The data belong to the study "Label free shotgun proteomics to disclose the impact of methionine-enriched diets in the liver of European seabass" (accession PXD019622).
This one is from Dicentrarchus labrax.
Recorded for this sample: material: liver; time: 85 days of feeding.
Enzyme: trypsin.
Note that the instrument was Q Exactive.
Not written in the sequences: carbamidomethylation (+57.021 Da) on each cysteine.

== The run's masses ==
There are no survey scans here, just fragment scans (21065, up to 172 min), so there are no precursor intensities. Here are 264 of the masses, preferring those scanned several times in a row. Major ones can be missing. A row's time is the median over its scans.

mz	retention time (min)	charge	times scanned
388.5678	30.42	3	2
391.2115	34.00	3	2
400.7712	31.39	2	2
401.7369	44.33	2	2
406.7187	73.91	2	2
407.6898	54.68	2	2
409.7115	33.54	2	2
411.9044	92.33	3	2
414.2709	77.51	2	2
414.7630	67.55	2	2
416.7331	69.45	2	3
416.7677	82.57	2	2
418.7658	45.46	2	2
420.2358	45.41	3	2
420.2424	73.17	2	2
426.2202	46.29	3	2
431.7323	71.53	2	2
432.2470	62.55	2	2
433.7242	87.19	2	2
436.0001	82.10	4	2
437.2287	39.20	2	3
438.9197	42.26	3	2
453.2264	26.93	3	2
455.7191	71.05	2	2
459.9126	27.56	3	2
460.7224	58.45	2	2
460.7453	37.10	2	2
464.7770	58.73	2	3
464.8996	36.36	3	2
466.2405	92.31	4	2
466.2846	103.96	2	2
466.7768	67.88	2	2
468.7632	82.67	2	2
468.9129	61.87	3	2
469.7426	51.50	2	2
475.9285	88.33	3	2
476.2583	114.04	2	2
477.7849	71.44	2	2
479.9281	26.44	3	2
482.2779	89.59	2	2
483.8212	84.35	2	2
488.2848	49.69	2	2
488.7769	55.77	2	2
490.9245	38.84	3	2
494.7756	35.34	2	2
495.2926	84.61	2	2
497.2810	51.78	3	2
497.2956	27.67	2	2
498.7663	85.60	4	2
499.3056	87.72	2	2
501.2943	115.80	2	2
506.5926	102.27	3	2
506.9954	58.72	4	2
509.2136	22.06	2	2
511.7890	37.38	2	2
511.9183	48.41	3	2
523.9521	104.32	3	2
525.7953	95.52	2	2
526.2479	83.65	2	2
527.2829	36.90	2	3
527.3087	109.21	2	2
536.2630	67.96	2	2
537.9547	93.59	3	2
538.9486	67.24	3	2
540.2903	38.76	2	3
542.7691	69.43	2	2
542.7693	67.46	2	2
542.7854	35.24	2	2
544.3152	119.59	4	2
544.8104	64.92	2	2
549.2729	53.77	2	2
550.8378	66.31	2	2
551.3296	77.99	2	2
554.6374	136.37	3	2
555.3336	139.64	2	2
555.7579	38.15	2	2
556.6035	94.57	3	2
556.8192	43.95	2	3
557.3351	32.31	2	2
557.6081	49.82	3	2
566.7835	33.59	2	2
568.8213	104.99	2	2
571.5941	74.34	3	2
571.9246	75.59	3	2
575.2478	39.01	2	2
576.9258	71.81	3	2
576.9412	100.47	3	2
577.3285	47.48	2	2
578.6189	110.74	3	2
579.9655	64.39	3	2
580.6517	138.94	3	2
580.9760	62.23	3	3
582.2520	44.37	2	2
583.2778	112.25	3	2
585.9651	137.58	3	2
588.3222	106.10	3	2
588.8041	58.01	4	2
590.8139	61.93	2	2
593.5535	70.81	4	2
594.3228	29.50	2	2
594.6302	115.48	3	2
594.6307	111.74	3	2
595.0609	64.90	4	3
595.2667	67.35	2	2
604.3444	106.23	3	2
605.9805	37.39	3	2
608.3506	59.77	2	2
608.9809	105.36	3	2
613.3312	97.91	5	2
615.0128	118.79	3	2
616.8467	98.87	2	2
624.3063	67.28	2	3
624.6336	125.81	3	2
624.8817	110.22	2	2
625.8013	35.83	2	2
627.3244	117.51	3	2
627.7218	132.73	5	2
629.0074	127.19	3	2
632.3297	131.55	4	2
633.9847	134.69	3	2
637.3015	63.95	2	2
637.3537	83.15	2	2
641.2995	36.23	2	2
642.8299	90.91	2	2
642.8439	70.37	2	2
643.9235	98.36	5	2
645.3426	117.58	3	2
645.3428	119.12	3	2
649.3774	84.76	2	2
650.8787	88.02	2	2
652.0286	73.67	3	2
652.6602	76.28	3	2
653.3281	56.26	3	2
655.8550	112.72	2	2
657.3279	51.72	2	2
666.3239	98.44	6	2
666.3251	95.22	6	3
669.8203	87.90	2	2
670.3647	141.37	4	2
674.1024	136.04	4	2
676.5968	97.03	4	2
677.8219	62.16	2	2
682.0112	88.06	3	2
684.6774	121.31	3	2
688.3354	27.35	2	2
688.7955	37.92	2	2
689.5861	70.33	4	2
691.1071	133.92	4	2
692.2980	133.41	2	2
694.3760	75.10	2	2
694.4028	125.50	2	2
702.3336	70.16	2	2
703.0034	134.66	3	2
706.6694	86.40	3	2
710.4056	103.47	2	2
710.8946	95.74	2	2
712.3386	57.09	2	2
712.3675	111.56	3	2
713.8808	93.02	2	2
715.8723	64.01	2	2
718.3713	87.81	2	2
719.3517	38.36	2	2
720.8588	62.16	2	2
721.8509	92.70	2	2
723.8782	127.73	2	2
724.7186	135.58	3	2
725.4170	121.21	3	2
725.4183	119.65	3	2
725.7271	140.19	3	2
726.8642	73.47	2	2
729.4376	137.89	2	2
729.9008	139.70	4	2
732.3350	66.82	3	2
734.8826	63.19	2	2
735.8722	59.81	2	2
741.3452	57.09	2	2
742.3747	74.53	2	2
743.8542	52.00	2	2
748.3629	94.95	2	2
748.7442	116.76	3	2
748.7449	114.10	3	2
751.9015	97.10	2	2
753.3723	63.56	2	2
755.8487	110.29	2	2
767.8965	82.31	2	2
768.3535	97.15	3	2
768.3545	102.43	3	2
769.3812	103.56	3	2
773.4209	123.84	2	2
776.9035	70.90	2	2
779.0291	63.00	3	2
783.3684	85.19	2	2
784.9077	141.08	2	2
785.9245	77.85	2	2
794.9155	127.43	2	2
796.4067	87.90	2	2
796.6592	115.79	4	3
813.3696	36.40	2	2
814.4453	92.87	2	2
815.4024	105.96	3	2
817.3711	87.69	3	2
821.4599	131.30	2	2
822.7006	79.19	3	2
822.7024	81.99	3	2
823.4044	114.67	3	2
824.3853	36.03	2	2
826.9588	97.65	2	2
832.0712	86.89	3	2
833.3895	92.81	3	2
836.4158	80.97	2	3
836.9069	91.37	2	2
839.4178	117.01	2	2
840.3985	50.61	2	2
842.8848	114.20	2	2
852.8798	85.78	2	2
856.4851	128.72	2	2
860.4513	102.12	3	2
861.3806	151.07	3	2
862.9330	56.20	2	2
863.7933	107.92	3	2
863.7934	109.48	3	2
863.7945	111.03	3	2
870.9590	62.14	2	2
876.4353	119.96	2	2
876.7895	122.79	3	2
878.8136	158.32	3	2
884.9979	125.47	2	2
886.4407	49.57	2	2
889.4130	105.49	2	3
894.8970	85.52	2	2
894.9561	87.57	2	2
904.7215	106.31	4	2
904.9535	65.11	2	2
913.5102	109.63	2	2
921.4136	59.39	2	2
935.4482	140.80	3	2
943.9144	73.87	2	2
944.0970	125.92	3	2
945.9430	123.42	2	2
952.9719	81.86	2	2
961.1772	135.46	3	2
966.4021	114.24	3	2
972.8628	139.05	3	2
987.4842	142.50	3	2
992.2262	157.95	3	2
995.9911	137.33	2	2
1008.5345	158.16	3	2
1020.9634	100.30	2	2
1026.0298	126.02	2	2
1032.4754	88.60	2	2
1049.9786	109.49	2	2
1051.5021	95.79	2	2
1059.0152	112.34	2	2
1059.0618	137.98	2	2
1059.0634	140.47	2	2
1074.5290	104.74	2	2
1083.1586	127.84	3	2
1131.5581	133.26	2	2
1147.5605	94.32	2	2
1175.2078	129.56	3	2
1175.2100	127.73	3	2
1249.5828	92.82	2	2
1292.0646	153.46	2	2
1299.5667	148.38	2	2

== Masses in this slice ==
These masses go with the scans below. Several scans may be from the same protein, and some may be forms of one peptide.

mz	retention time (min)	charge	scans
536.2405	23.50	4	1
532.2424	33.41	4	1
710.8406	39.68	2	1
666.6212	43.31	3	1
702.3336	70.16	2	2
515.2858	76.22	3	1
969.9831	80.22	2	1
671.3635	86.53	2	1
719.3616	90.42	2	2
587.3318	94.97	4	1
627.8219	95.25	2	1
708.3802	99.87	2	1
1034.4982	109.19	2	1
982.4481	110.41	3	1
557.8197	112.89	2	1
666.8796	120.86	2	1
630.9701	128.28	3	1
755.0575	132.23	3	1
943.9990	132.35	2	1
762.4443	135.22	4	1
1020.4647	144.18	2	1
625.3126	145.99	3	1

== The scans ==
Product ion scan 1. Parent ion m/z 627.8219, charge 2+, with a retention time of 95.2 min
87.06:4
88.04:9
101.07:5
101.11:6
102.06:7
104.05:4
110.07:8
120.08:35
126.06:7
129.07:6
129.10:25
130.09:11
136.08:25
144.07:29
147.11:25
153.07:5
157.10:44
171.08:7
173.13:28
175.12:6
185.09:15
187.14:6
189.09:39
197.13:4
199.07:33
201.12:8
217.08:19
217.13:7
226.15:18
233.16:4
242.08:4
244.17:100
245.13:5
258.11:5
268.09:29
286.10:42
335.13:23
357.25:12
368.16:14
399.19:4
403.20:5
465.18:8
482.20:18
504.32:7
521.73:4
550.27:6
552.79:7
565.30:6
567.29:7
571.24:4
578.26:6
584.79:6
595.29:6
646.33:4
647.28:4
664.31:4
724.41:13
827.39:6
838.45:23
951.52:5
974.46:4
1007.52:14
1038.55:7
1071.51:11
Matched peaks: 87.06 [N immonium]; 88.04 [a1]; 101.11 [K immonium]; 120.08 [F immonium]; 129.10 [y1-H2O]; 130.09 [y1-NH3]; 136.08 [Y immonium]; 147.11 [y1]; 173.13 [SL-CO internal]; 189.09 [a2]; 199.07 [b2-H2O]; 201.12 [SL internal]; 217.08 [b2]; 226.15 [y2-H2O]; 244.17 [y2]; 286.10 [b3-H2O]; 335.13 [NGY internal]; 357.25 [y3]; 368.16 [GYF internal]; 399.19 [b4-H2O]; 482.20 [NGYF internal]; 504.32 [y4]; 571.24 [b6-NH3]; 724.41 [y6]; 838.45 [y7]; 951.52 [y8]; 1038.55 [y9]
ID: DTSLNGYFIPK, high

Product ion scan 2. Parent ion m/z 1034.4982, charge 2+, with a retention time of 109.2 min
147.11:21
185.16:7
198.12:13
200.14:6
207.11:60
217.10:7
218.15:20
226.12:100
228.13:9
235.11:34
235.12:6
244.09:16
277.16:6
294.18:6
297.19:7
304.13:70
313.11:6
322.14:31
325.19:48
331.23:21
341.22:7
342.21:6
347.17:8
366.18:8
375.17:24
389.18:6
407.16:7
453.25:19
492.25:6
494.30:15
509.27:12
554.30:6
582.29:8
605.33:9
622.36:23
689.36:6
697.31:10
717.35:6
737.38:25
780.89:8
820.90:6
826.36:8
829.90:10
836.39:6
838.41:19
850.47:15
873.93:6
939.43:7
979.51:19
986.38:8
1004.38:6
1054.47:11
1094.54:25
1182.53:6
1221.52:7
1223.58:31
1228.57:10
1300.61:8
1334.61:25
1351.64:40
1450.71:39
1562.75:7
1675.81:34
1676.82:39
Matched peaks: 147.11 [y1]; 198.12 [PQ-CO internal]; 200.14 [y2-H2O]; 207.11 [a2]; 217.10 [b2-H2O]; 218.15 [y2]; 226.12 [PQ internal]; 228.13 [QV internal]; 235.11 [b2]; 244.09 [DQ internal]; 277.16 [YL internal]; 304.13 [b3-H2O]; 322.14 [b3]; 325.19 [PQV internal]; 331.23 [y3]; 375.17 [b4-H2O]; 407.16 [DQY internal]; 453.25 [PQVQ internal]; 494.30 [y4]; 582.29 [PQVQE internal]; 605.33 [y5-NH3]; 622.36 [y5]; 689.36 [a7]; 697.31 [PQVQED internal]; 717.35 [b7]; 737.38 [y6]; 780.89 [y13-H2O 2+]; 829.90 [y14-NH3 2+]; 838.41 [y14 2+]; 850.47 [y7]; 873.93 [y15 2+]; 979.51 [y8]; 1094.54 [y9]; 1223.58 [y10]; 1334.61 [y11-NH3]; 1351.64 [y11]; 1450.71 [y12]; 1675.81 [y14]; 1676.82 [y14 iso1]
ID: SFSAPQVQEDEIDQYLAK, high

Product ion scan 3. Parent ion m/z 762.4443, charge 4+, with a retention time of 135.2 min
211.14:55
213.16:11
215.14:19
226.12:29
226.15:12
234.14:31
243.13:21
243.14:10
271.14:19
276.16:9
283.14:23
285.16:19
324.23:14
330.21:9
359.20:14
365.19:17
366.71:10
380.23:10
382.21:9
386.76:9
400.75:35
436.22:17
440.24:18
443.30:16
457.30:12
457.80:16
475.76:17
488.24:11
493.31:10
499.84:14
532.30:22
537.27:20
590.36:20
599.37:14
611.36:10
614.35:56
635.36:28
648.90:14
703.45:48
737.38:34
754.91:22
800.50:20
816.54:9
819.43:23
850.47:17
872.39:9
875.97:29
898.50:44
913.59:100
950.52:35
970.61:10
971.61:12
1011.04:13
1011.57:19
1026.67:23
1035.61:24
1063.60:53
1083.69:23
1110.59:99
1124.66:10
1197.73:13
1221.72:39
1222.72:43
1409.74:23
Matched peaks: 211.14 [b2]; 213.16 [VL internal]; 215.14 [LT internal]; 226.15 [PK internal]; 234.14 [y2]; 243.13 [LE internal]; 243.14 [NK internal]; 271.14 [GNV internal]; 285.16 [IGN internal]; 324.23 [LPL internal]; 365.19 [y3]; 380.23 [PGPK internal]; 400.75 [b8 2+]; 436.22 [y4]; 457.30 [b9 2+]; 493.31 [b5]; 537.27 [y5]; 590.36 [b6]; 599.37 [b12 2+]; 648.90 [b13 2+]; 703.45 [b7]; 737.38 [y7]; 754.91 [y14 2+]; 800.50 [b8]; 819.43 [y15 2+]; 850.47 [y8]; 875.97 [y16 2+]; 913.59 [b9]; 1011.04 [y19 2+]; 1026.67 [b10]; 1083.69 [b11]; 1110.59 [y10]; 1197.73 [b12]; 1409.74 [y13]
ID: LPGPKPLPLIGNVLEVGNKPYLSLTAMSK, fairly high

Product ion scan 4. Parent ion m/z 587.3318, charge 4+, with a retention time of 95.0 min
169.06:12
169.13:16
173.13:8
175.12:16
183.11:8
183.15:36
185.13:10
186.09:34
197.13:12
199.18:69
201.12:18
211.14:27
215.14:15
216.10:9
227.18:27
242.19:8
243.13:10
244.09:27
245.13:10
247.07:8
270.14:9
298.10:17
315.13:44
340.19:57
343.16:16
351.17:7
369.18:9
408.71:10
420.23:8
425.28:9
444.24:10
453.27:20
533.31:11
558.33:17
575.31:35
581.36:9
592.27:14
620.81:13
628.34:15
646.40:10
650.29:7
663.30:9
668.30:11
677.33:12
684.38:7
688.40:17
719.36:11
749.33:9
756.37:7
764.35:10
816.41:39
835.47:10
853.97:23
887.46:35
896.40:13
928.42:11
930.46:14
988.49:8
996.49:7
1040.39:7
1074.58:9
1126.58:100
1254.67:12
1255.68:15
Matched peaks: 175.12 [y1]; 199.18 [a2]; 227.18 [b2]; 315.13 [ANE internal]; 340.19 [PIE internal]; 343.16 [NEV internal]; 408.71 [y6 2+]; 453.27 [PIEI internal]; 581.36 [PIEIK internal]; 684.38 [y11 2+]; 719.36 [y5]; 816.41 [y6]; 853.97 [y14 2+]; 930.46 [y7]; 1126.58 [y9]; 1254.67 [y10]; 1255.68 [y10 iso1]
ID: LLANEVPIEIKPVNPPHFYR, high

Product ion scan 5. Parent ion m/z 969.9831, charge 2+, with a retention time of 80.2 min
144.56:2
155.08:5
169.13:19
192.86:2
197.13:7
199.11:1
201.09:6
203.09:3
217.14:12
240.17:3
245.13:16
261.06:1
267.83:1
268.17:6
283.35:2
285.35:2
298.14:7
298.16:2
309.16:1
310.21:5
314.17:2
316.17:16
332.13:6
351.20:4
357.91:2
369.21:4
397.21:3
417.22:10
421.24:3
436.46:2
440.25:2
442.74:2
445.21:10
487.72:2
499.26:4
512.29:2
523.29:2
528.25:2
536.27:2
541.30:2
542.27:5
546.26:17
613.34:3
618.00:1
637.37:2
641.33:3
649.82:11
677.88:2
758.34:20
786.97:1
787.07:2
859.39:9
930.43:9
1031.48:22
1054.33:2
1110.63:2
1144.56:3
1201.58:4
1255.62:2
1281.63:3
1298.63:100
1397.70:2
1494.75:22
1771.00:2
Matched peaks: 155.08 [PG internal]; 169.13 [PV-CO internal]; 197.13 [PV internal]; 199.11 [TP internal]; 201.09 [AE internal]; 203.09 [MA internal]; 217.14 [a2]; 245.13 [b2]; 268.17 [PGI internal]; 298.14 [AEP internal]; 298.16 [b3-H2O]; 316.17 [b3]; 332.13 [MAE internal]; 351.20 [PVPG internal]; 369.21 [PGIT internal]; 397.21 [AEPV internal]; 417.22 [y4]; 440.25 [PGITA internal]; 445.21 [b4]; 528.25 [y5-H2O]; 541.30 [PGITAT internal]; 542.27 [b5]; 546.26 [y5]; 613.34 [a6]; 641.33 [b6]; 649.82 [y13 2+]; 758.34 [y7]; 859.39 [y8]; 930.43 [y9]; 1031.48 [y10]; 1144.56 [y11]; 1201.58 [y12]; 1298.63 [y13]; 1397.70 [y14]; 1494.75 [y15]
ID: LMAEPVPGITATPDEGNAR, high

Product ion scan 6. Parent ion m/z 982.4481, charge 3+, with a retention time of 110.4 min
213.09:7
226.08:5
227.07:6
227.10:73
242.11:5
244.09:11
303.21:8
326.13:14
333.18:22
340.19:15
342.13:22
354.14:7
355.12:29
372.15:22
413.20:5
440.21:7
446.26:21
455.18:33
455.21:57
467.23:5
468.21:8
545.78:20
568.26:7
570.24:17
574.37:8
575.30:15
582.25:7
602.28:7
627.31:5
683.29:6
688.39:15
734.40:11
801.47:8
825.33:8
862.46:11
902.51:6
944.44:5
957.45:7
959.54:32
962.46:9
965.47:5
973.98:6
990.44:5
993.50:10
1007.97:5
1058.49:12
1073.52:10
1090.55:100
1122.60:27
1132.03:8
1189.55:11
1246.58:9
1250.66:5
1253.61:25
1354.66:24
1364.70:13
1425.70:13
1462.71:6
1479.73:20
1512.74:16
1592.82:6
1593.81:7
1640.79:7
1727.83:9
Matched peaks: 303.21 [y2]; 326.13 [b3]; 340.19 [PEL internal]; 342.13 [DPE internal]; 455.18 [b4]; 455.21 [DPEL internal]; 545.78 [y9 2+]; 568.26 [b5]; 574.37 [y5]; 602.28 [PELDF internal]; 627.31 [y10 2+]; 683.29 [b6]; 734.40 [y6]; 862.46 [y7]; 957.45 [y18 2+]; 993.50 [y8]; 1007.97 [y19 2+]; 1058.49 [y20 2+]; 1073.52 [y9-NH3]; 1090.55 [y9]; 1132.03 [y21 2+]; 1189.55 [y22 2+]; 1253.61 [y10]; 1354.66 [y11]; 1425.70 [y12]; 1512.74 [y13]; 1640.79 [y15]; 1727.83 [y16]
ID: [Acetyl]-ADPELDFTTGESGASATYPMQCSALRK, high

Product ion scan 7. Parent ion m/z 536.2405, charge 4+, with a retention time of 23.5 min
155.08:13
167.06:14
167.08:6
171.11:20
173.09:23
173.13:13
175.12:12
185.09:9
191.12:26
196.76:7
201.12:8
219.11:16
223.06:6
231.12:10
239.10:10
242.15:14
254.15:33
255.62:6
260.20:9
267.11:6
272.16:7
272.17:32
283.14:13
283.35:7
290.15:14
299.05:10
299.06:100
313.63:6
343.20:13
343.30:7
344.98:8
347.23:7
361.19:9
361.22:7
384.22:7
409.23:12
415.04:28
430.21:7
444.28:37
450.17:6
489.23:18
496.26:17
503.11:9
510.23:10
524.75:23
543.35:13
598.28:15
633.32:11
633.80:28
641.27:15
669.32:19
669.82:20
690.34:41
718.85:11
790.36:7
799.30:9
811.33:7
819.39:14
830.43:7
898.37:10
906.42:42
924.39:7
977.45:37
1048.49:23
Matched peaks: 255.62 [b4 2+]; 260.20 [y2]; 347.23 [y3]; 444.28 [y4]; 510.23 [b4]; 543.35 [y5]; 641.27 [b5]
ID: KHEDMCPSTHNM[Oxidation]DVPSIK, fairly high / KHEDM[Oxidation]CPSTHNMDVPSIK, very low
Positional isomers that this scan does not fully resolve.

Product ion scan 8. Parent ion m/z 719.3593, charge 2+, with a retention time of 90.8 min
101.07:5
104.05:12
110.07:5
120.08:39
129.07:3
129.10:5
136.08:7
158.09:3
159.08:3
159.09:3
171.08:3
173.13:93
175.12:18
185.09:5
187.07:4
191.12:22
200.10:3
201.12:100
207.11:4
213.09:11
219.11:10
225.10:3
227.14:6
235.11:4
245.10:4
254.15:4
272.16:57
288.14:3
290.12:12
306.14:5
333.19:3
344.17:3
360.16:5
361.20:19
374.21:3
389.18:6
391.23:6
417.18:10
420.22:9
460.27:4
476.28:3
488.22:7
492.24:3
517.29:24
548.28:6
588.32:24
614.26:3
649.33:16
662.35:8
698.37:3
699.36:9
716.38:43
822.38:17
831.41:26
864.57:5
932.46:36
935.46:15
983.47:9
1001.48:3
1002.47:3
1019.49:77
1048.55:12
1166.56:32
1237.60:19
Matched peaks: 101.07 [Q immonium]; 120.08 [F immonium]; 129.07 [AG internal]; 158.09 [y1-NH3]; 159.09 [W immonium]; 173.13 [a2]; 175.12 [y1]; 191.12 [AF-CO internal]; 200.10 [QA internal]; 201.12 [b2]; 207.11 [FS-CO internal]; 219.11 [AF internal]; 235.11 [FS internal]; 254.15 [b3-H2O]; 272.16 [b3]; 288.14 [AFS-H2O internal]; 306.14 [AFS internal]; 344.17 [y2-NH3]; 361.20 [y2]; 460.27 [y3]; 517.29 [y4]; 588.32 [y5]; 699.36 [y6-NH3]; 716.38 [y6]; 831.41 [y7]; 932.46 [y8]; 1001.48 [y9-H2O]; 1002.47 [y9-NH3]; 1019.49 [y9]; 1166.56 [y10]; 1237.60 [y11]
ID: SLAFSTDQAGVWR, high

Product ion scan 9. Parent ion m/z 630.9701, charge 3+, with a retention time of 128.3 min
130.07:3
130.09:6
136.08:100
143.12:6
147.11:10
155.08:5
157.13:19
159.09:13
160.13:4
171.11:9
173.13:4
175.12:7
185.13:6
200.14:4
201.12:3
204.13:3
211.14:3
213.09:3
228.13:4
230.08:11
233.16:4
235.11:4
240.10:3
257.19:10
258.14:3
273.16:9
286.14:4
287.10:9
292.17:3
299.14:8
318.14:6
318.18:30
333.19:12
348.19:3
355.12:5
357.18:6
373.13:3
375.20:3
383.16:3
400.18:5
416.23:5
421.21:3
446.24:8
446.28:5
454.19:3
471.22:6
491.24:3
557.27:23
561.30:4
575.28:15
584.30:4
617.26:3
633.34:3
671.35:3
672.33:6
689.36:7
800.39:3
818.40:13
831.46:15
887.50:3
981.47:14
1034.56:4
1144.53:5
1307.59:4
Matched peaks: 130.09 [y1-NH3]; 136.08 [Y immonium]; 143.12 [GL-CO internal]; 147.11 [y1]; 157.13 [a2]; 159.09 [W immonium]; 171.11 [GL internal]; 185.13 [b2]; 200.14 [IN-CO internal]; 228.13 [IN internal]; 230.08 [ND internal]; 286.14 [DGL internal]; 287.10 [NDG internal]; 333.19 [y2]; 355.12 [EQD-H2O internal]; 357.18 [QDL internal]; 373.13 [EQD internal]; 400.18 [INDG internal]; 446.28 [y3]; 454.19 [b5-NH3]; 471.22 [b5]; 561.30 [y4]; 584.30 [b6]; 671.35 [y5-H2O]; 672.33 [y5-NH3]; 689.36 [y5]; 800.39 [y6-H2O]; 818.40 [y6]; 981.47 [y7]; 1144.53 [y8]; 1307.59 [y9]
ID: AINDGLYYYEQDLWK, high

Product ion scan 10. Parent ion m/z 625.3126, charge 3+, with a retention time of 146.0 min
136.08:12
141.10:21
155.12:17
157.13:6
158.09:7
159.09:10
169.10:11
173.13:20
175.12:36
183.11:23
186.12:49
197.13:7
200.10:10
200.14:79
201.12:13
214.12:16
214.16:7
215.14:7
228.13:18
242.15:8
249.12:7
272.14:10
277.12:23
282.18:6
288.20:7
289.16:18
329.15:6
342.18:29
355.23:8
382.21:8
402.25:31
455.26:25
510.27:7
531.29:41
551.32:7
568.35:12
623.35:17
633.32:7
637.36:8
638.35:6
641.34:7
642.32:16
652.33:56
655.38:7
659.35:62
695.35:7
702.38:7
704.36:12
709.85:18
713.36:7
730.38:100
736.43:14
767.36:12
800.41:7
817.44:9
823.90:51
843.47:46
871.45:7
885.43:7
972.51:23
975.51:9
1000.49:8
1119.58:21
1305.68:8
Matched peaks: 136.08 [Y immonium]; 158.09 [y1-NH3]; 159.09 [W immonium]; 175.12 [y1]; 200.14 [a2]; 228.13 [b2]; 288.20 [y2]; 652.33 [y9 2+]; 709.85 [y10 2+]; 767.36 [y11 2+]; 800.41 [y5]; 823.90 [y12 2+]; 871.45 [y6]; 1000.49 [y7]
ID: NILDDFREAYYWLR, high

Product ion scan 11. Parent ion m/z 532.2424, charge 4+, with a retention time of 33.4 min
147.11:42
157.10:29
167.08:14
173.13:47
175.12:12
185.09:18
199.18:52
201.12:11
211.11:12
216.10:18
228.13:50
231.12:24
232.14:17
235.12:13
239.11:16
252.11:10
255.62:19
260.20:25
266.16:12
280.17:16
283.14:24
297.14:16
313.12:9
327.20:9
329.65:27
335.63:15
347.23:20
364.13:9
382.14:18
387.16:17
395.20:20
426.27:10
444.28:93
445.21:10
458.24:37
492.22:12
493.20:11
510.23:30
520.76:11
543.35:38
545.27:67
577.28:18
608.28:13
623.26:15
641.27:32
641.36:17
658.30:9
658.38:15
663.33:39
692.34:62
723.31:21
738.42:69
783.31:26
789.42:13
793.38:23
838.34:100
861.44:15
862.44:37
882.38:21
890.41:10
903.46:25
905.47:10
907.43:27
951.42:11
Against scan 7, this peptide measures about 15.99 Da lighter. Recurring here: that scan's b4, b4 2+, b5, y2, y3, y4 and y5.
Matched peaks: 147.11 [y1]; 255.62 [b4 2+]; 260.20 [y2]; 266.16 [b2]; 347.23 [y3]; 364.13 [HED-H2O internal]; 382.14 [HED internal]; 395.20 [b3]; 426.27 [y4-H2O]; 444.28 [y4]; 492.22 [b4-H2O]; 510.23 [b4]; 520.76 [y9 2+]; 543.35 [y5]; 623.26 [b5-H2O]; 641.27 [b5]; 658.38 [y6]; 663.33 [y12 2+]; 789.42 [y7]; 903.46 [y8]
ID: KHEDMCPSTHNMDVPSIK, high
Likely also present: LIDDTNMSR, charge 2, m/z 532.76; its peaks: 175.12 [y1]; 608.28 [y5]; 723.31 [y6]; 838.34 [y7]; 951.42 [y8]

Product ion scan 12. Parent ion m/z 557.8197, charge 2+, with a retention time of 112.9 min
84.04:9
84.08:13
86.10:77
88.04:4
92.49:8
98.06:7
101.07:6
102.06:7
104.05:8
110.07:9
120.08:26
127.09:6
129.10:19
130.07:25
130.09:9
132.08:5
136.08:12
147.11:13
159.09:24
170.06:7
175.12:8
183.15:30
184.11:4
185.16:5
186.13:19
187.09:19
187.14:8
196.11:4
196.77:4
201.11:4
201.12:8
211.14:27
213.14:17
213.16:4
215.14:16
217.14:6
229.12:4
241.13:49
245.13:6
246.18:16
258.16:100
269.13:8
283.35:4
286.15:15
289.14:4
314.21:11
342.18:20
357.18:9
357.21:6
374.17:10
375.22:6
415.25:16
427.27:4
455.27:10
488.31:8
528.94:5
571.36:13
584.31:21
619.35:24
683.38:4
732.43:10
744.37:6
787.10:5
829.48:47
Matched peaks: 84.04 [E-H2O immonium]; 84.08 [K-NH3 immonium]; 86.10 [L/I immonium]; 102.06 [E immonium]; 104.05 [M immonium]; 129.10 [y1-H2O]; 130.09 [y1-NH3]; 147.11 [y1]; 159.09 [W immonium]; 183.15 [PL-CO internal]; 201.12 [EV-CO internal]; 211.14 [PL internal]; 217.14 [LM-CO internal]; 229.12 [EV internal]; 245.13 [LM internal]; 246.18 [y2]; 258.16 [a2]; 286.15 [b2]; 342.18 [PLM internal]; 357.21 [y3-H2O]; 374.17 [MIE internal]; 375.22 [y3]; 415.25 [y7 2+]; 455.27 [PLMI internal]; 488.31 [y4]; 584.31 [PLMIE internal]; 619.35 [y5]; 683.38 [PLMIEV internal]; 732.43 [y6]; 829.48 [y7]
ID: WVPLMIEVK, high

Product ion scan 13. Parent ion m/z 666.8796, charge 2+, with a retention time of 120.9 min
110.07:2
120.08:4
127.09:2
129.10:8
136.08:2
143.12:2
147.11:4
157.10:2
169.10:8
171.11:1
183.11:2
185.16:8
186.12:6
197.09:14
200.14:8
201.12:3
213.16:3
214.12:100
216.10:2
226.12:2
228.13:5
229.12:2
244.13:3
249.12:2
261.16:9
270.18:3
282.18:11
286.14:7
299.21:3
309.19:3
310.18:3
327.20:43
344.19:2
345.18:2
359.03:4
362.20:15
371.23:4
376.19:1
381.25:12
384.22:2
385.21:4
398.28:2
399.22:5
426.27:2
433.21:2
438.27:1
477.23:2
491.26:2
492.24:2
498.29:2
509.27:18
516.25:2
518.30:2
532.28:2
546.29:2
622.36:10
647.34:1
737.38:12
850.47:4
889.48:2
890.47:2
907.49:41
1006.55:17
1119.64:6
Matched peaks: 120.08 [F immonium]; 129.10 [y1-H2O]; 143.12 [GI-CO internal]; 147.11 [y1]; 157.10 [VG internal]; 171.11 [GI internal]; 185.16 [LV-CO internal]; 186.12 [a2]; 197.09 [b2-NH3]; 200.14 [NL-CO internal]; 201.12 [ID-CO internal]; 213.16 [LV internal]; 214.12 [b2]; 216.10 [TN internal]; 228.13 [NL internal]; 229.12 [ID internal]; 244.13 [y2-NH3]; 249.12 [FT internal]; 261.16 [y2]; 270.18 [LVG internal]; 286.14 [GID internal]; 299.21 [a3]; 309.19 [b3-H2O]; 310.18 [b3-NH3]; 327.20 [b3]; 344.19 [y3-H2O]; 345.18 [y3-NH3]; 362.20 [y3]; 376.19 [DIF internal]; 384.22 [NLVG internal]; 385.21 [VGID internal]; 398.28 [a4]; 399.22 [GIDI internal]; 426.27 [b4]; 477.23 [DIFT internal]; 491.26 [y4-H2O]; 492.24 [y4-NH3]; 509.27 [y4]; 622.36 [y5]; 737.38 [y6]; 850.47 [y7]; 889.48 [y8-H2O]; 890.47 [y8-NH3]; 907.49 [y8]; 1006.55 [y9]; 1119.64 [y10]
ID: VNLVGIDIFTNK, high

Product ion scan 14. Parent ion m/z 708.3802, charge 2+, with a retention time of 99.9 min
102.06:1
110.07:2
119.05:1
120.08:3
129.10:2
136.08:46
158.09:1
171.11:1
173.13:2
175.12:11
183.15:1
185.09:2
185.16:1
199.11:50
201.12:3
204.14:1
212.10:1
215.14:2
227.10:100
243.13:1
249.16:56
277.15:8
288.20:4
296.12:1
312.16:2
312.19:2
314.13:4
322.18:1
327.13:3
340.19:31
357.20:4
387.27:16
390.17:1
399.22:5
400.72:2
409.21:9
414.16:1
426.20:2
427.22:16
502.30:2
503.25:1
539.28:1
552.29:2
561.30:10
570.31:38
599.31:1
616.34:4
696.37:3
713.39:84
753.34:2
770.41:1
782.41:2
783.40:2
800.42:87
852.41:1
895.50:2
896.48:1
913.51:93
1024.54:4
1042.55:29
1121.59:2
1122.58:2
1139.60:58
Matched peaks: 102.06 [E immonium]; 136.08 [Y immonium]; 158.09 [y1-NH3]; 173.13 [LS-CO internal]; 175.12 [y1]; 185.09 [SP internal]; 199.11 [PE-CO internal]; 201.12 [LS internal]; 212.10 [PN internal]; 215.14 [EL-CO internal]; 227.10 [PE internal]; 243.13 [EL internal]; 249.16 [a2]; 277.15 [b2]; 288.20 [y2]; 322.18 [IPE-H2O internal]; 327.13 [PND internal]; 340.19 [IPE internal]; 357.20 [y6 2+]; 387.27 [y3]; 400.72 [y7 2+]; 414.16 [SPND internal]; 426.20 [PNDV internal]; 427.22 [PELS internal]; 502.30 [y4]; 503.25 [b4]; 539.28 [PNDVL internal]; 561.30 [y10-H2O 2+]; 570.31 [y10 2+]; 599.31 [y5-NH3]; 616.34 [b5]; 696.37 [y6-NH3]; 713.39 [y6]; 782.41 [b7-H2O]; 783.40 [y7-NH3]; 800.42 [b7]; 895.50 [y8-H2O]; 896.48 [y8-NH3]; 913.51 [y8]; 1024.54 [y9-H2O]; 1042.55 [y9]; 1121.59 [y10-H2O]; 1122.58 [y10-NH3]; 1139.60 [y10]
ID: YIPELSPNDVLR, high

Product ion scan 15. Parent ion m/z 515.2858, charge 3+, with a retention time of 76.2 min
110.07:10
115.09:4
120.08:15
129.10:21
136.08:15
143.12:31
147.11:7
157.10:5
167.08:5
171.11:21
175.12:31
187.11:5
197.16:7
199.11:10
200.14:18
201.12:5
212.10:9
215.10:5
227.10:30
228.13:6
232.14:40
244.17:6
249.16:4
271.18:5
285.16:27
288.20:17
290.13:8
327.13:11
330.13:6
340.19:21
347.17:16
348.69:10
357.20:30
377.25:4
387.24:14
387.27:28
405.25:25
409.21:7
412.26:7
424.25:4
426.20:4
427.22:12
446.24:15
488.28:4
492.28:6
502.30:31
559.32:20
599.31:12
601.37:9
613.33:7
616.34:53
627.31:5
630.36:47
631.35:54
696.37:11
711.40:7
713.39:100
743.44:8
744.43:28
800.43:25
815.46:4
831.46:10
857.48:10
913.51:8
Against scan 14, the neutral mass is about 128.09 Da heavier. The peaks in common include scan 14's y1, y2, y3, y6, y6 2+ and y8. Moved by the same mass: that scan's b2 to 405.25 (b3 here), b4 to 631.35 (b5 here), b5 to 744.43 (b6 here).
Matched peaks: 136.08 [Y immonium]; 175.12 [y1]; 187.11 [DV-CO internal]; 199.11 [PE-CO internal]; 201.12 [LS internal]; 212.10 [PN internal]; 215.10 [DV internal]; 227.10 [PE internal]; 271.18 [y2-NH3]; 288.20 [y2]; 327.13 [PND internal]; 340.19 [IPE internal]; 348.69 [y6-NH3 2+]; 357.20 [y6 2+]; 377.25 [a3]; 387.24 [b3-H2O]; 387.27 [y3]; 405.25 [b3]; 426.20 [PNDV internal]; 427.22 [PELS internal]; 502.30 [b4]; 599.31 [y5-NH3]; 613.33 [b5-H2O]; 616.34 [y5]; 631.35 [b5]; 696.37 [y6-NH3]; 713.39 [y6]; 744.43 [b6]; 800.43 [y7]; 831.46 [b7]; 913.51 [y8]
ID: KYIPELSPNDVLR, high

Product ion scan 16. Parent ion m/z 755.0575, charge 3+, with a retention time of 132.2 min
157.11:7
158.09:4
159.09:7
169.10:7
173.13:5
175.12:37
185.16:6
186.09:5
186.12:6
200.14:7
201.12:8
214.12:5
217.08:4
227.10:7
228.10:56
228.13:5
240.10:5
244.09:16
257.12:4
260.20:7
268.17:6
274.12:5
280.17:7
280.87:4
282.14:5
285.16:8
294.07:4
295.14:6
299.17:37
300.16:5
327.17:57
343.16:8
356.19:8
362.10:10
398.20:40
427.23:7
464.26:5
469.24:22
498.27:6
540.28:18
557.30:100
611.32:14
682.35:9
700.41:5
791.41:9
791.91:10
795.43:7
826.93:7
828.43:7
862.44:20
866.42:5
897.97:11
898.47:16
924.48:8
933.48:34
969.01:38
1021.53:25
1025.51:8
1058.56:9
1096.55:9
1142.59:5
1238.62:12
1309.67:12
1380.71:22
Matched peaks: 157.11 [y1-H2O]; 158.09 [y1-NH3]; 169.10 [PA internal]; 175.12 [y1]; 186.09 [AN internal]; 186.12 [NV-CO internal]; 214.12 [NV internal]; 228.10 [b2]; 257.12 [AAN internal]; 268.17 [PAV internal]; 285.16 [NVA internal]; 299.17 [a3]; 327.17 [b3]; 356.19 [NVAA internal]; 398.20 [b4]; 469.24 [b5]; 540.28 [b6]; 557.30 [y5]; 611.32 [b7]; 682.35 [b8]; 791.41 [y17 2+]; 791.91 [y17 2+ iso1]; 826.93 [y18 2+]; 828.43 [y7]; 862.44 [y19 2+]; 897.97 [y20 2+]; 898.47 [y20 2+ iso1]; 933.48 [y21 2+]; 969.01 [y22 2+]
ID: [Acetyl]-ANVAAAAAAAAAAAAAANRDPAVDR, fairly high

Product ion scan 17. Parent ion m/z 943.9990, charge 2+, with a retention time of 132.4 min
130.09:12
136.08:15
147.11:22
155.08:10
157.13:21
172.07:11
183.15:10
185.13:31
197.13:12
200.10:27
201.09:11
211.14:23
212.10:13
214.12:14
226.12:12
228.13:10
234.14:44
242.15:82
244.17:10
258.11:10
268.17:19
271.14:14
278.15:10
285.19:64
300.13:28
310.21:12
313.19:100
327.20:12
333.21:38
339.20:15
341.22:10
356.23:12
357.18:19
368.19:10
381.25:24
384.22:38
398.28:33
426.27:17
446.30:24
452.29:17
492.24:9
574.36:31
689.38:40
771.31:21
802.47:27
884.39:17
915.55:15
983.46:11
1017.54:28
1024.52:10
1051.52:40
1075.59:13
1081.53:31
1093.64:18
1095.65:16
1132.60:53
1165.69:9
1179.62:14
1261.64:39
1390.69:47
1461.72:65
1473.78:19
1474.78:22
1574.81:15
Matched peaks: 130.09 [y1-NH3]; 147.11 [y1]; 157.13 [a2]; 185.13 [b2]; 200.10 [AGA internal]; 201.09 [AE internal]; 234.14 [y2]; 242.15 [b3]; 285.19 [a4]; 313.19 [b4]; 333.21 [y3]; 341.22 [QIV internal]; 357.18 [LDQ internal]; 398.28 [a5]; 426.27 [b5]; 446.30 [y4]; 574.36 [y5]; 689.38 [y6]; 802.47 [y7]; 915.55 [y8]; 1075.59 [y9]; 1132.60 [y10]; 1261.64 [y11]; 1390.69 [y12]; 1461.72 [y13]; 1574.81 [y14]
ID: LAGALAEEGCLLDQIVSK, medium

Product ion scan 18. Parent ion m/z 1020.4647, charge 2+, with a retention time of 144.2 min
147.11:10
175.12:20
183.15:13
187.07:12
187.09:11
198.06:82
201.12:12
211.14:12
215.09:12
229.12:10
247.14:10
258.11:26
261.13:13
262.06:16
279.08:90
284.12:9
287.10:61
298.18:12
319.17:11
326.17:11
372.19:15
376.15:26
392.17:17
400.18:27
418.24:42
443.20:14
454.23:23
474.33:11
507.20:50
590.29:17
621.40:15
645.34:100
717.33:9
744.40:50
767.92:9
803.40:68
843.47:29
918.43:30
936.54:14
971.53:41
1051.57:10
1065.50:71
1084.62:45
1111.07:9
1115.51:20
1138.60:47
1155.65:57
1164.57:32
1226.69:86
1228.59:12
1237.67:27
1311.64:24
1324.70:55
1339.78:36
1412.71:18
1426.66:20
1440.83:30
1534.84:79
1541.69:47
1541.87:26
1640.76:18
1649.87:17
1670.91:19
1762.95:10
Matched peaks: 175.12 [y1]; 287.10 [b3]; 319.17 [y3]; 372.19 [a4]; 400.18 [b4]; 418.24 [y4]; 590.29 [y6]; 803.40 [y9]; 918.43 [y10]; 1065.50 [y11]; 1164.57 [y12]; 1311.64 [y13]; 1426.66 [y14]; 1541.69 [y15]; 1640.76 [y16]
ID: DGNLVDDFVFDGGVGDVGSR, high
Likely also present: M[Oxidation]MLDPLSVSDSEVFTIIK, charge 2, m/z 1021.02; its peaks: 147.11 [y1]; 279.08 [b2]; 392.17 [b3]; 474.33 [y4]; 507.20 [b4]; 621.40 [y5]; 717.33 [b6]; 936.54 [y8]; 1051.57 [y9]; 1138.60 [y10]; 1237.67 [y11]; 1324.70 [y12]; 1534.84 [y14]; 1649.87 [y15]; 1762.95 [y16]

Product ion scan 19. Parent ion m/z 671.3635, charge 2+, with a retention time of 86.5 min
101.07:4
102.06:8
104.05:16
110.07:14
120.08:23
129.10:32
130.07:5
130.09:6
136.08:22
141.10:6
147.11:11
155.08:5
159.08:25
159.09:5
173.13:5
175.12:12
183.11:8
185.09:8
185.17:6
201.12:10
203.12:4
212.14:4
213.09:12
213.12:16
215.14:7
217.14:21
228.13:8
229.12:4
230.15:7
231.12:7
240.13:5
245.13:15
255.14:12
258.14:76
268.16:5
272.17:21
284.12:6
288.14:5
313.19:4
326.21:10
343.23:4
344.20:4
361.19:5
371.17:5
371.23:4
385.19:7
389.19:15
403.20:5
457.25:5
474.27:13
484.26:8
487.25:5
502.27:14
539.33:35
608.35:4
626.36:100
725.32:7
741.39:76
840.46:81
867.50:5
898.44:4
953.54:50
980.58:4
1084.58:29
Matched peaks: 104.05 [M immonium]; 155.08 [PG internal]; 159.08 [b2]; 175.12 [y1]; 185.09 [SP internal]; 203.12 [VM-CO internal]; 217.14 [ML-CO internal]; 230.15 [a3]; 231.12 [VM internal]; 240.13 [b3-H2O]; 245.13 [ML internal]; 255.14 [y2-NH3]; 258.14 [b3]; 268.16 [PGL internal]; 272.17 [y2]; 288.14 [GVM internal]; 344.20 [VML internal]; 361.19 [a4]; 371.17 [b4-H2O]; 389.19 [b4]; 474.27 [a5]; 484.26 [b5-H2O]; 502.27 [b5]; 539.33 [y5]; 608.35 [y6-H2O]; 626.36 [y6]; 741.39 [y7]; 840.46 [y8]; 953.54 [y9]; 1084.58 [y10]
ID: TGVMLVDSPGLPR, high

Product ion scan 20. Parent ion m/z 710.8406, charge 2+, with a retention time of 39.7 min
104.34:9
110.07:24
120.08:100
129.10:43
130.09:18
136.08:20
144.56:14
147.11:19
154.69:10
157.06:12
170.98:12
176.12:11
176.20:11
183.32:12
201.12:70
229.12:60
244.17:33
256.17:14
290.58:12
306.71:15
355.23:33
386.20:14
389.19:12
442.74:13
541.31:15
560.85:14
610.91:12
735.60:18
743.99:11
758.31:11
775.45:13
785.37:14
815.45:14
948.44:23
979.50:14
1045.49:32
Matched peaks: 110.07 [H immonium]; 120.08 [F immonium]; 129.10 [y1-H2O]; 130.09 [y1-NH3]; 136.08 [Y immonium]; 147.11 [y1]; 201.12 [a2]; 229.12 [b2]; 541.31 [y4]; 785.37 [y6]; 948.44 [y7]; 1045.49 [y8]
ID: DLFPYDEHKEK, high

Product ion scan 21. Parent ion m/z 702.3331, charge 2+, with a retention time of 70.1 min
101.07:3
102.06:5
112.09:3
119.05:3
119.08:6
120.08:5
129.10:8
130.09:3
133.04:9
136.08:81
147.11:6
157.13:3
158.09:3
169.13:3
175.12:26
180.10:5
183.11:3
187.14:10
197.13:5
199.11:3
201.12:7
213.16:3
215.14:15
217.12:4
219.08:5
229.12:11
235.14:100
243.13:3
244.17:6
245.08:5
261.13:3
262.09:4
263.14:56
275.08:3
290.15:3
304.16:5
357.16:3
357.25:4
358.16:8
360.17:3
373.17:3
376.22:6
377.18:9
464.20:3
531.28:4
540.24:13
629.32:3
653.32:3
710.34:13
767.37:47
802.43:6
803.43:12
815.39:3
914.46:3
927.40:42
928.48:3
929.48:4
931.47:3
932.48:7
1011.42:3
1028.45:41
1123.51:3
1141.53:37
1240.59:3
Matched peaks: 112.09 [R-NH3 immonium]; 133.04 [C(cam) immonium]; 136.08 [Y immonium]; 158.09 [y1-NH3]; 175.12 [y1]; 187.14 [LT-CO internal]; 197.13 [LT-H2O internal]; 213.16 [VL internal]; 215.14 [LT internal]; 235.14 [a2]; 262.09 [TC internal]; 263.14 [b2]; 275.08 [CGG internal]; 290.15 [y2]; 376.22 [b3]; 377.18 [y3]; 464.20 [y8 2+]; 540.24 [y4]; 653.32 [y5]; 710.34 [y6]; 767.37 [y7]; 927.40 [y8]; 1011.42 [y9-NH3]; 1028.45 [y9]; 1123.51 [y10-H2O]; 1141.53 [y10]; 1240.59 [y11]
ID: YVLTCGGLYSDR, high

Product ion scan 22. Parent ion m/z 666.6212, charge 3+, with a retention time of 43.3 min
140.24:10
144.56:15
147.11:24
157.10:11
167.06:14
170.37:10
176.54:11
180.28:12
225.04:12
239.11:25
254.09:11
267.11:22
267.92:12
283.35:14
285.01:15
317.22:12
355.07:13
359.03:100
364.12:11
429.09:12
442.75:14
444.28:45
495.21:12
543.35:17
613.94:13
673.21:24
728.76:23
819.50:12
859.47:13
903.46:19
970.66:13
Compared with scan 11, the neutral mass is about 128.10 Da lighter. The peaks in common include that scan's y1, y4, y5 and y8. Moved by the same mass: scan 11's b3 to 267.11 (b2 here).
Matched peaks: 147.11 [y1]; 239.11 [a2]; 267.11 [b2]; 364.12 [b3-H2O]; 444.28 [y4]; 543.35 [y5]; 673.21 [b5]; 903.46 [y8]
ID: HEDMCPSTHNMDVPSIK, fairly high

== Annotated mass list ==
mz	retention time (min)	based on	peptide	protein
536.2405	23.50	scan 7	KHEDMCPSTHNM[Oxidation]DVPSIK (site uncertain)	Eukaryotic translation initiation factor 5A (A0A8C4F0L8)
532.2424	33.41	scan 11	KHEDMCPSTHNMDVPSIK	Eukaryotic translation initiation factor 5A (A0A8C4F0L8)
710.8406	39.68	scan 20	DLFPYDEHKEK	PWWP domain-containing protein (A0A8P4KNT8)
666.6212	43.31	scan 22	HEDMCPSTHNMDVPSIK	Eukaryotic translation initiation factor 5A (A0A8C4F0L8)
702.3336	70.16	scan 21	YVLTCGGLYSDR	l2hgdh
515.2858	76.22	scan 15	KYIPELSPNDVLR	l2hgdh
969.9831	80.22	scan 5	LMAEPVPGITATPDEGNAR	ube2nb
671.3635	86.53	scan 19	TGVMLVDSPGLPR	Regulator of microtubule dynamics protein 2 (A0A8C4FA86)
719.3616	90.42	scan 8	SLAFSTDQAGVWR	a variant or close relative of cyp1a1
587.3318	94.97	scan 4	LLANEVPIEIKPVNPPHFYR	ACOT8
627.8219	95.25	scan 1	DTSLNGYFIPK	cyp1a1
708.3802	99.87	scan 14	YIPELSPNDVLR	l2hgdh
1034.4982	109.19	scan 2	SFSAPQVQEDEIDQYLAK	nploc4
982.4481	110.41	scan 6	[Acetyl]-ADPELDFTTGESGASATYPMQCSALRK	Eukaryotic translation initiation factor 5A (A0A8C4F0L8)
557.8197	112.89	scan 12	WVPLMIEVK	larp1
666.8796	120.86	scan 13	VNLVGIDIFTNK	Eukaryotic translation initiation factor 5A (A0A8C4F0L8)
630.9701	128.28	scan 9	AINDGLYYYEQDLWK	a variant or close relative of larp1
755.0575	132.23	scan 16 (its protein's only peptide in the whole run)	[Acetyl]-ANVAAAAAAAAAAAAAANRDPAVDR	cstf2 (rests on one peptide)
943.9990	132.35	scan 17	LAGALAEEGCLLDQIVSK (uncertain)	-
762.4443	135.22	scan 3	LPGPKPLPLIGNVLEVGNKPYLSLTAMSK	cyp1a1
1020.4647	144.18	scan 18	DGNLVDDFVFDGGVGDVGSR	l2hgdh
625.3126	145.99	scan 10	NILDDFREAYYWLR	Dolichyl-diphosphooligosaccharide--protein glycosyltransferase subunit STT3B (A0A8P4GKE2)

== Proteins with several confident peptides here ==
- Scans 1, 3 and 8: 3 peptides of Cytochrome P450 1A1 (cyp1a1, P79716) or of its close relatives.
- Scans 6, 7, 11, 13 and 22: 4 peptides of Eukaryotic translation initiation factor 5A (A0A8C4F0L8). These scans cover residues 2-28 and 57-86 of its 137 residues.
- Scans 9 and 12: 2 peptides of HTH La-type RNA-binding domain-containing protein (larp1, A0A8C4F0T7) or of its close relatives.
- Scans 14, 15, 18 and 21: 4 peptides of L-2-hydroxyglutarate dehydrogenase, mitochondrial (l2hgdh, A0A8C4IQ18). These scans cover residues 267-278, 400-412 and 425-444 of its 476 residues.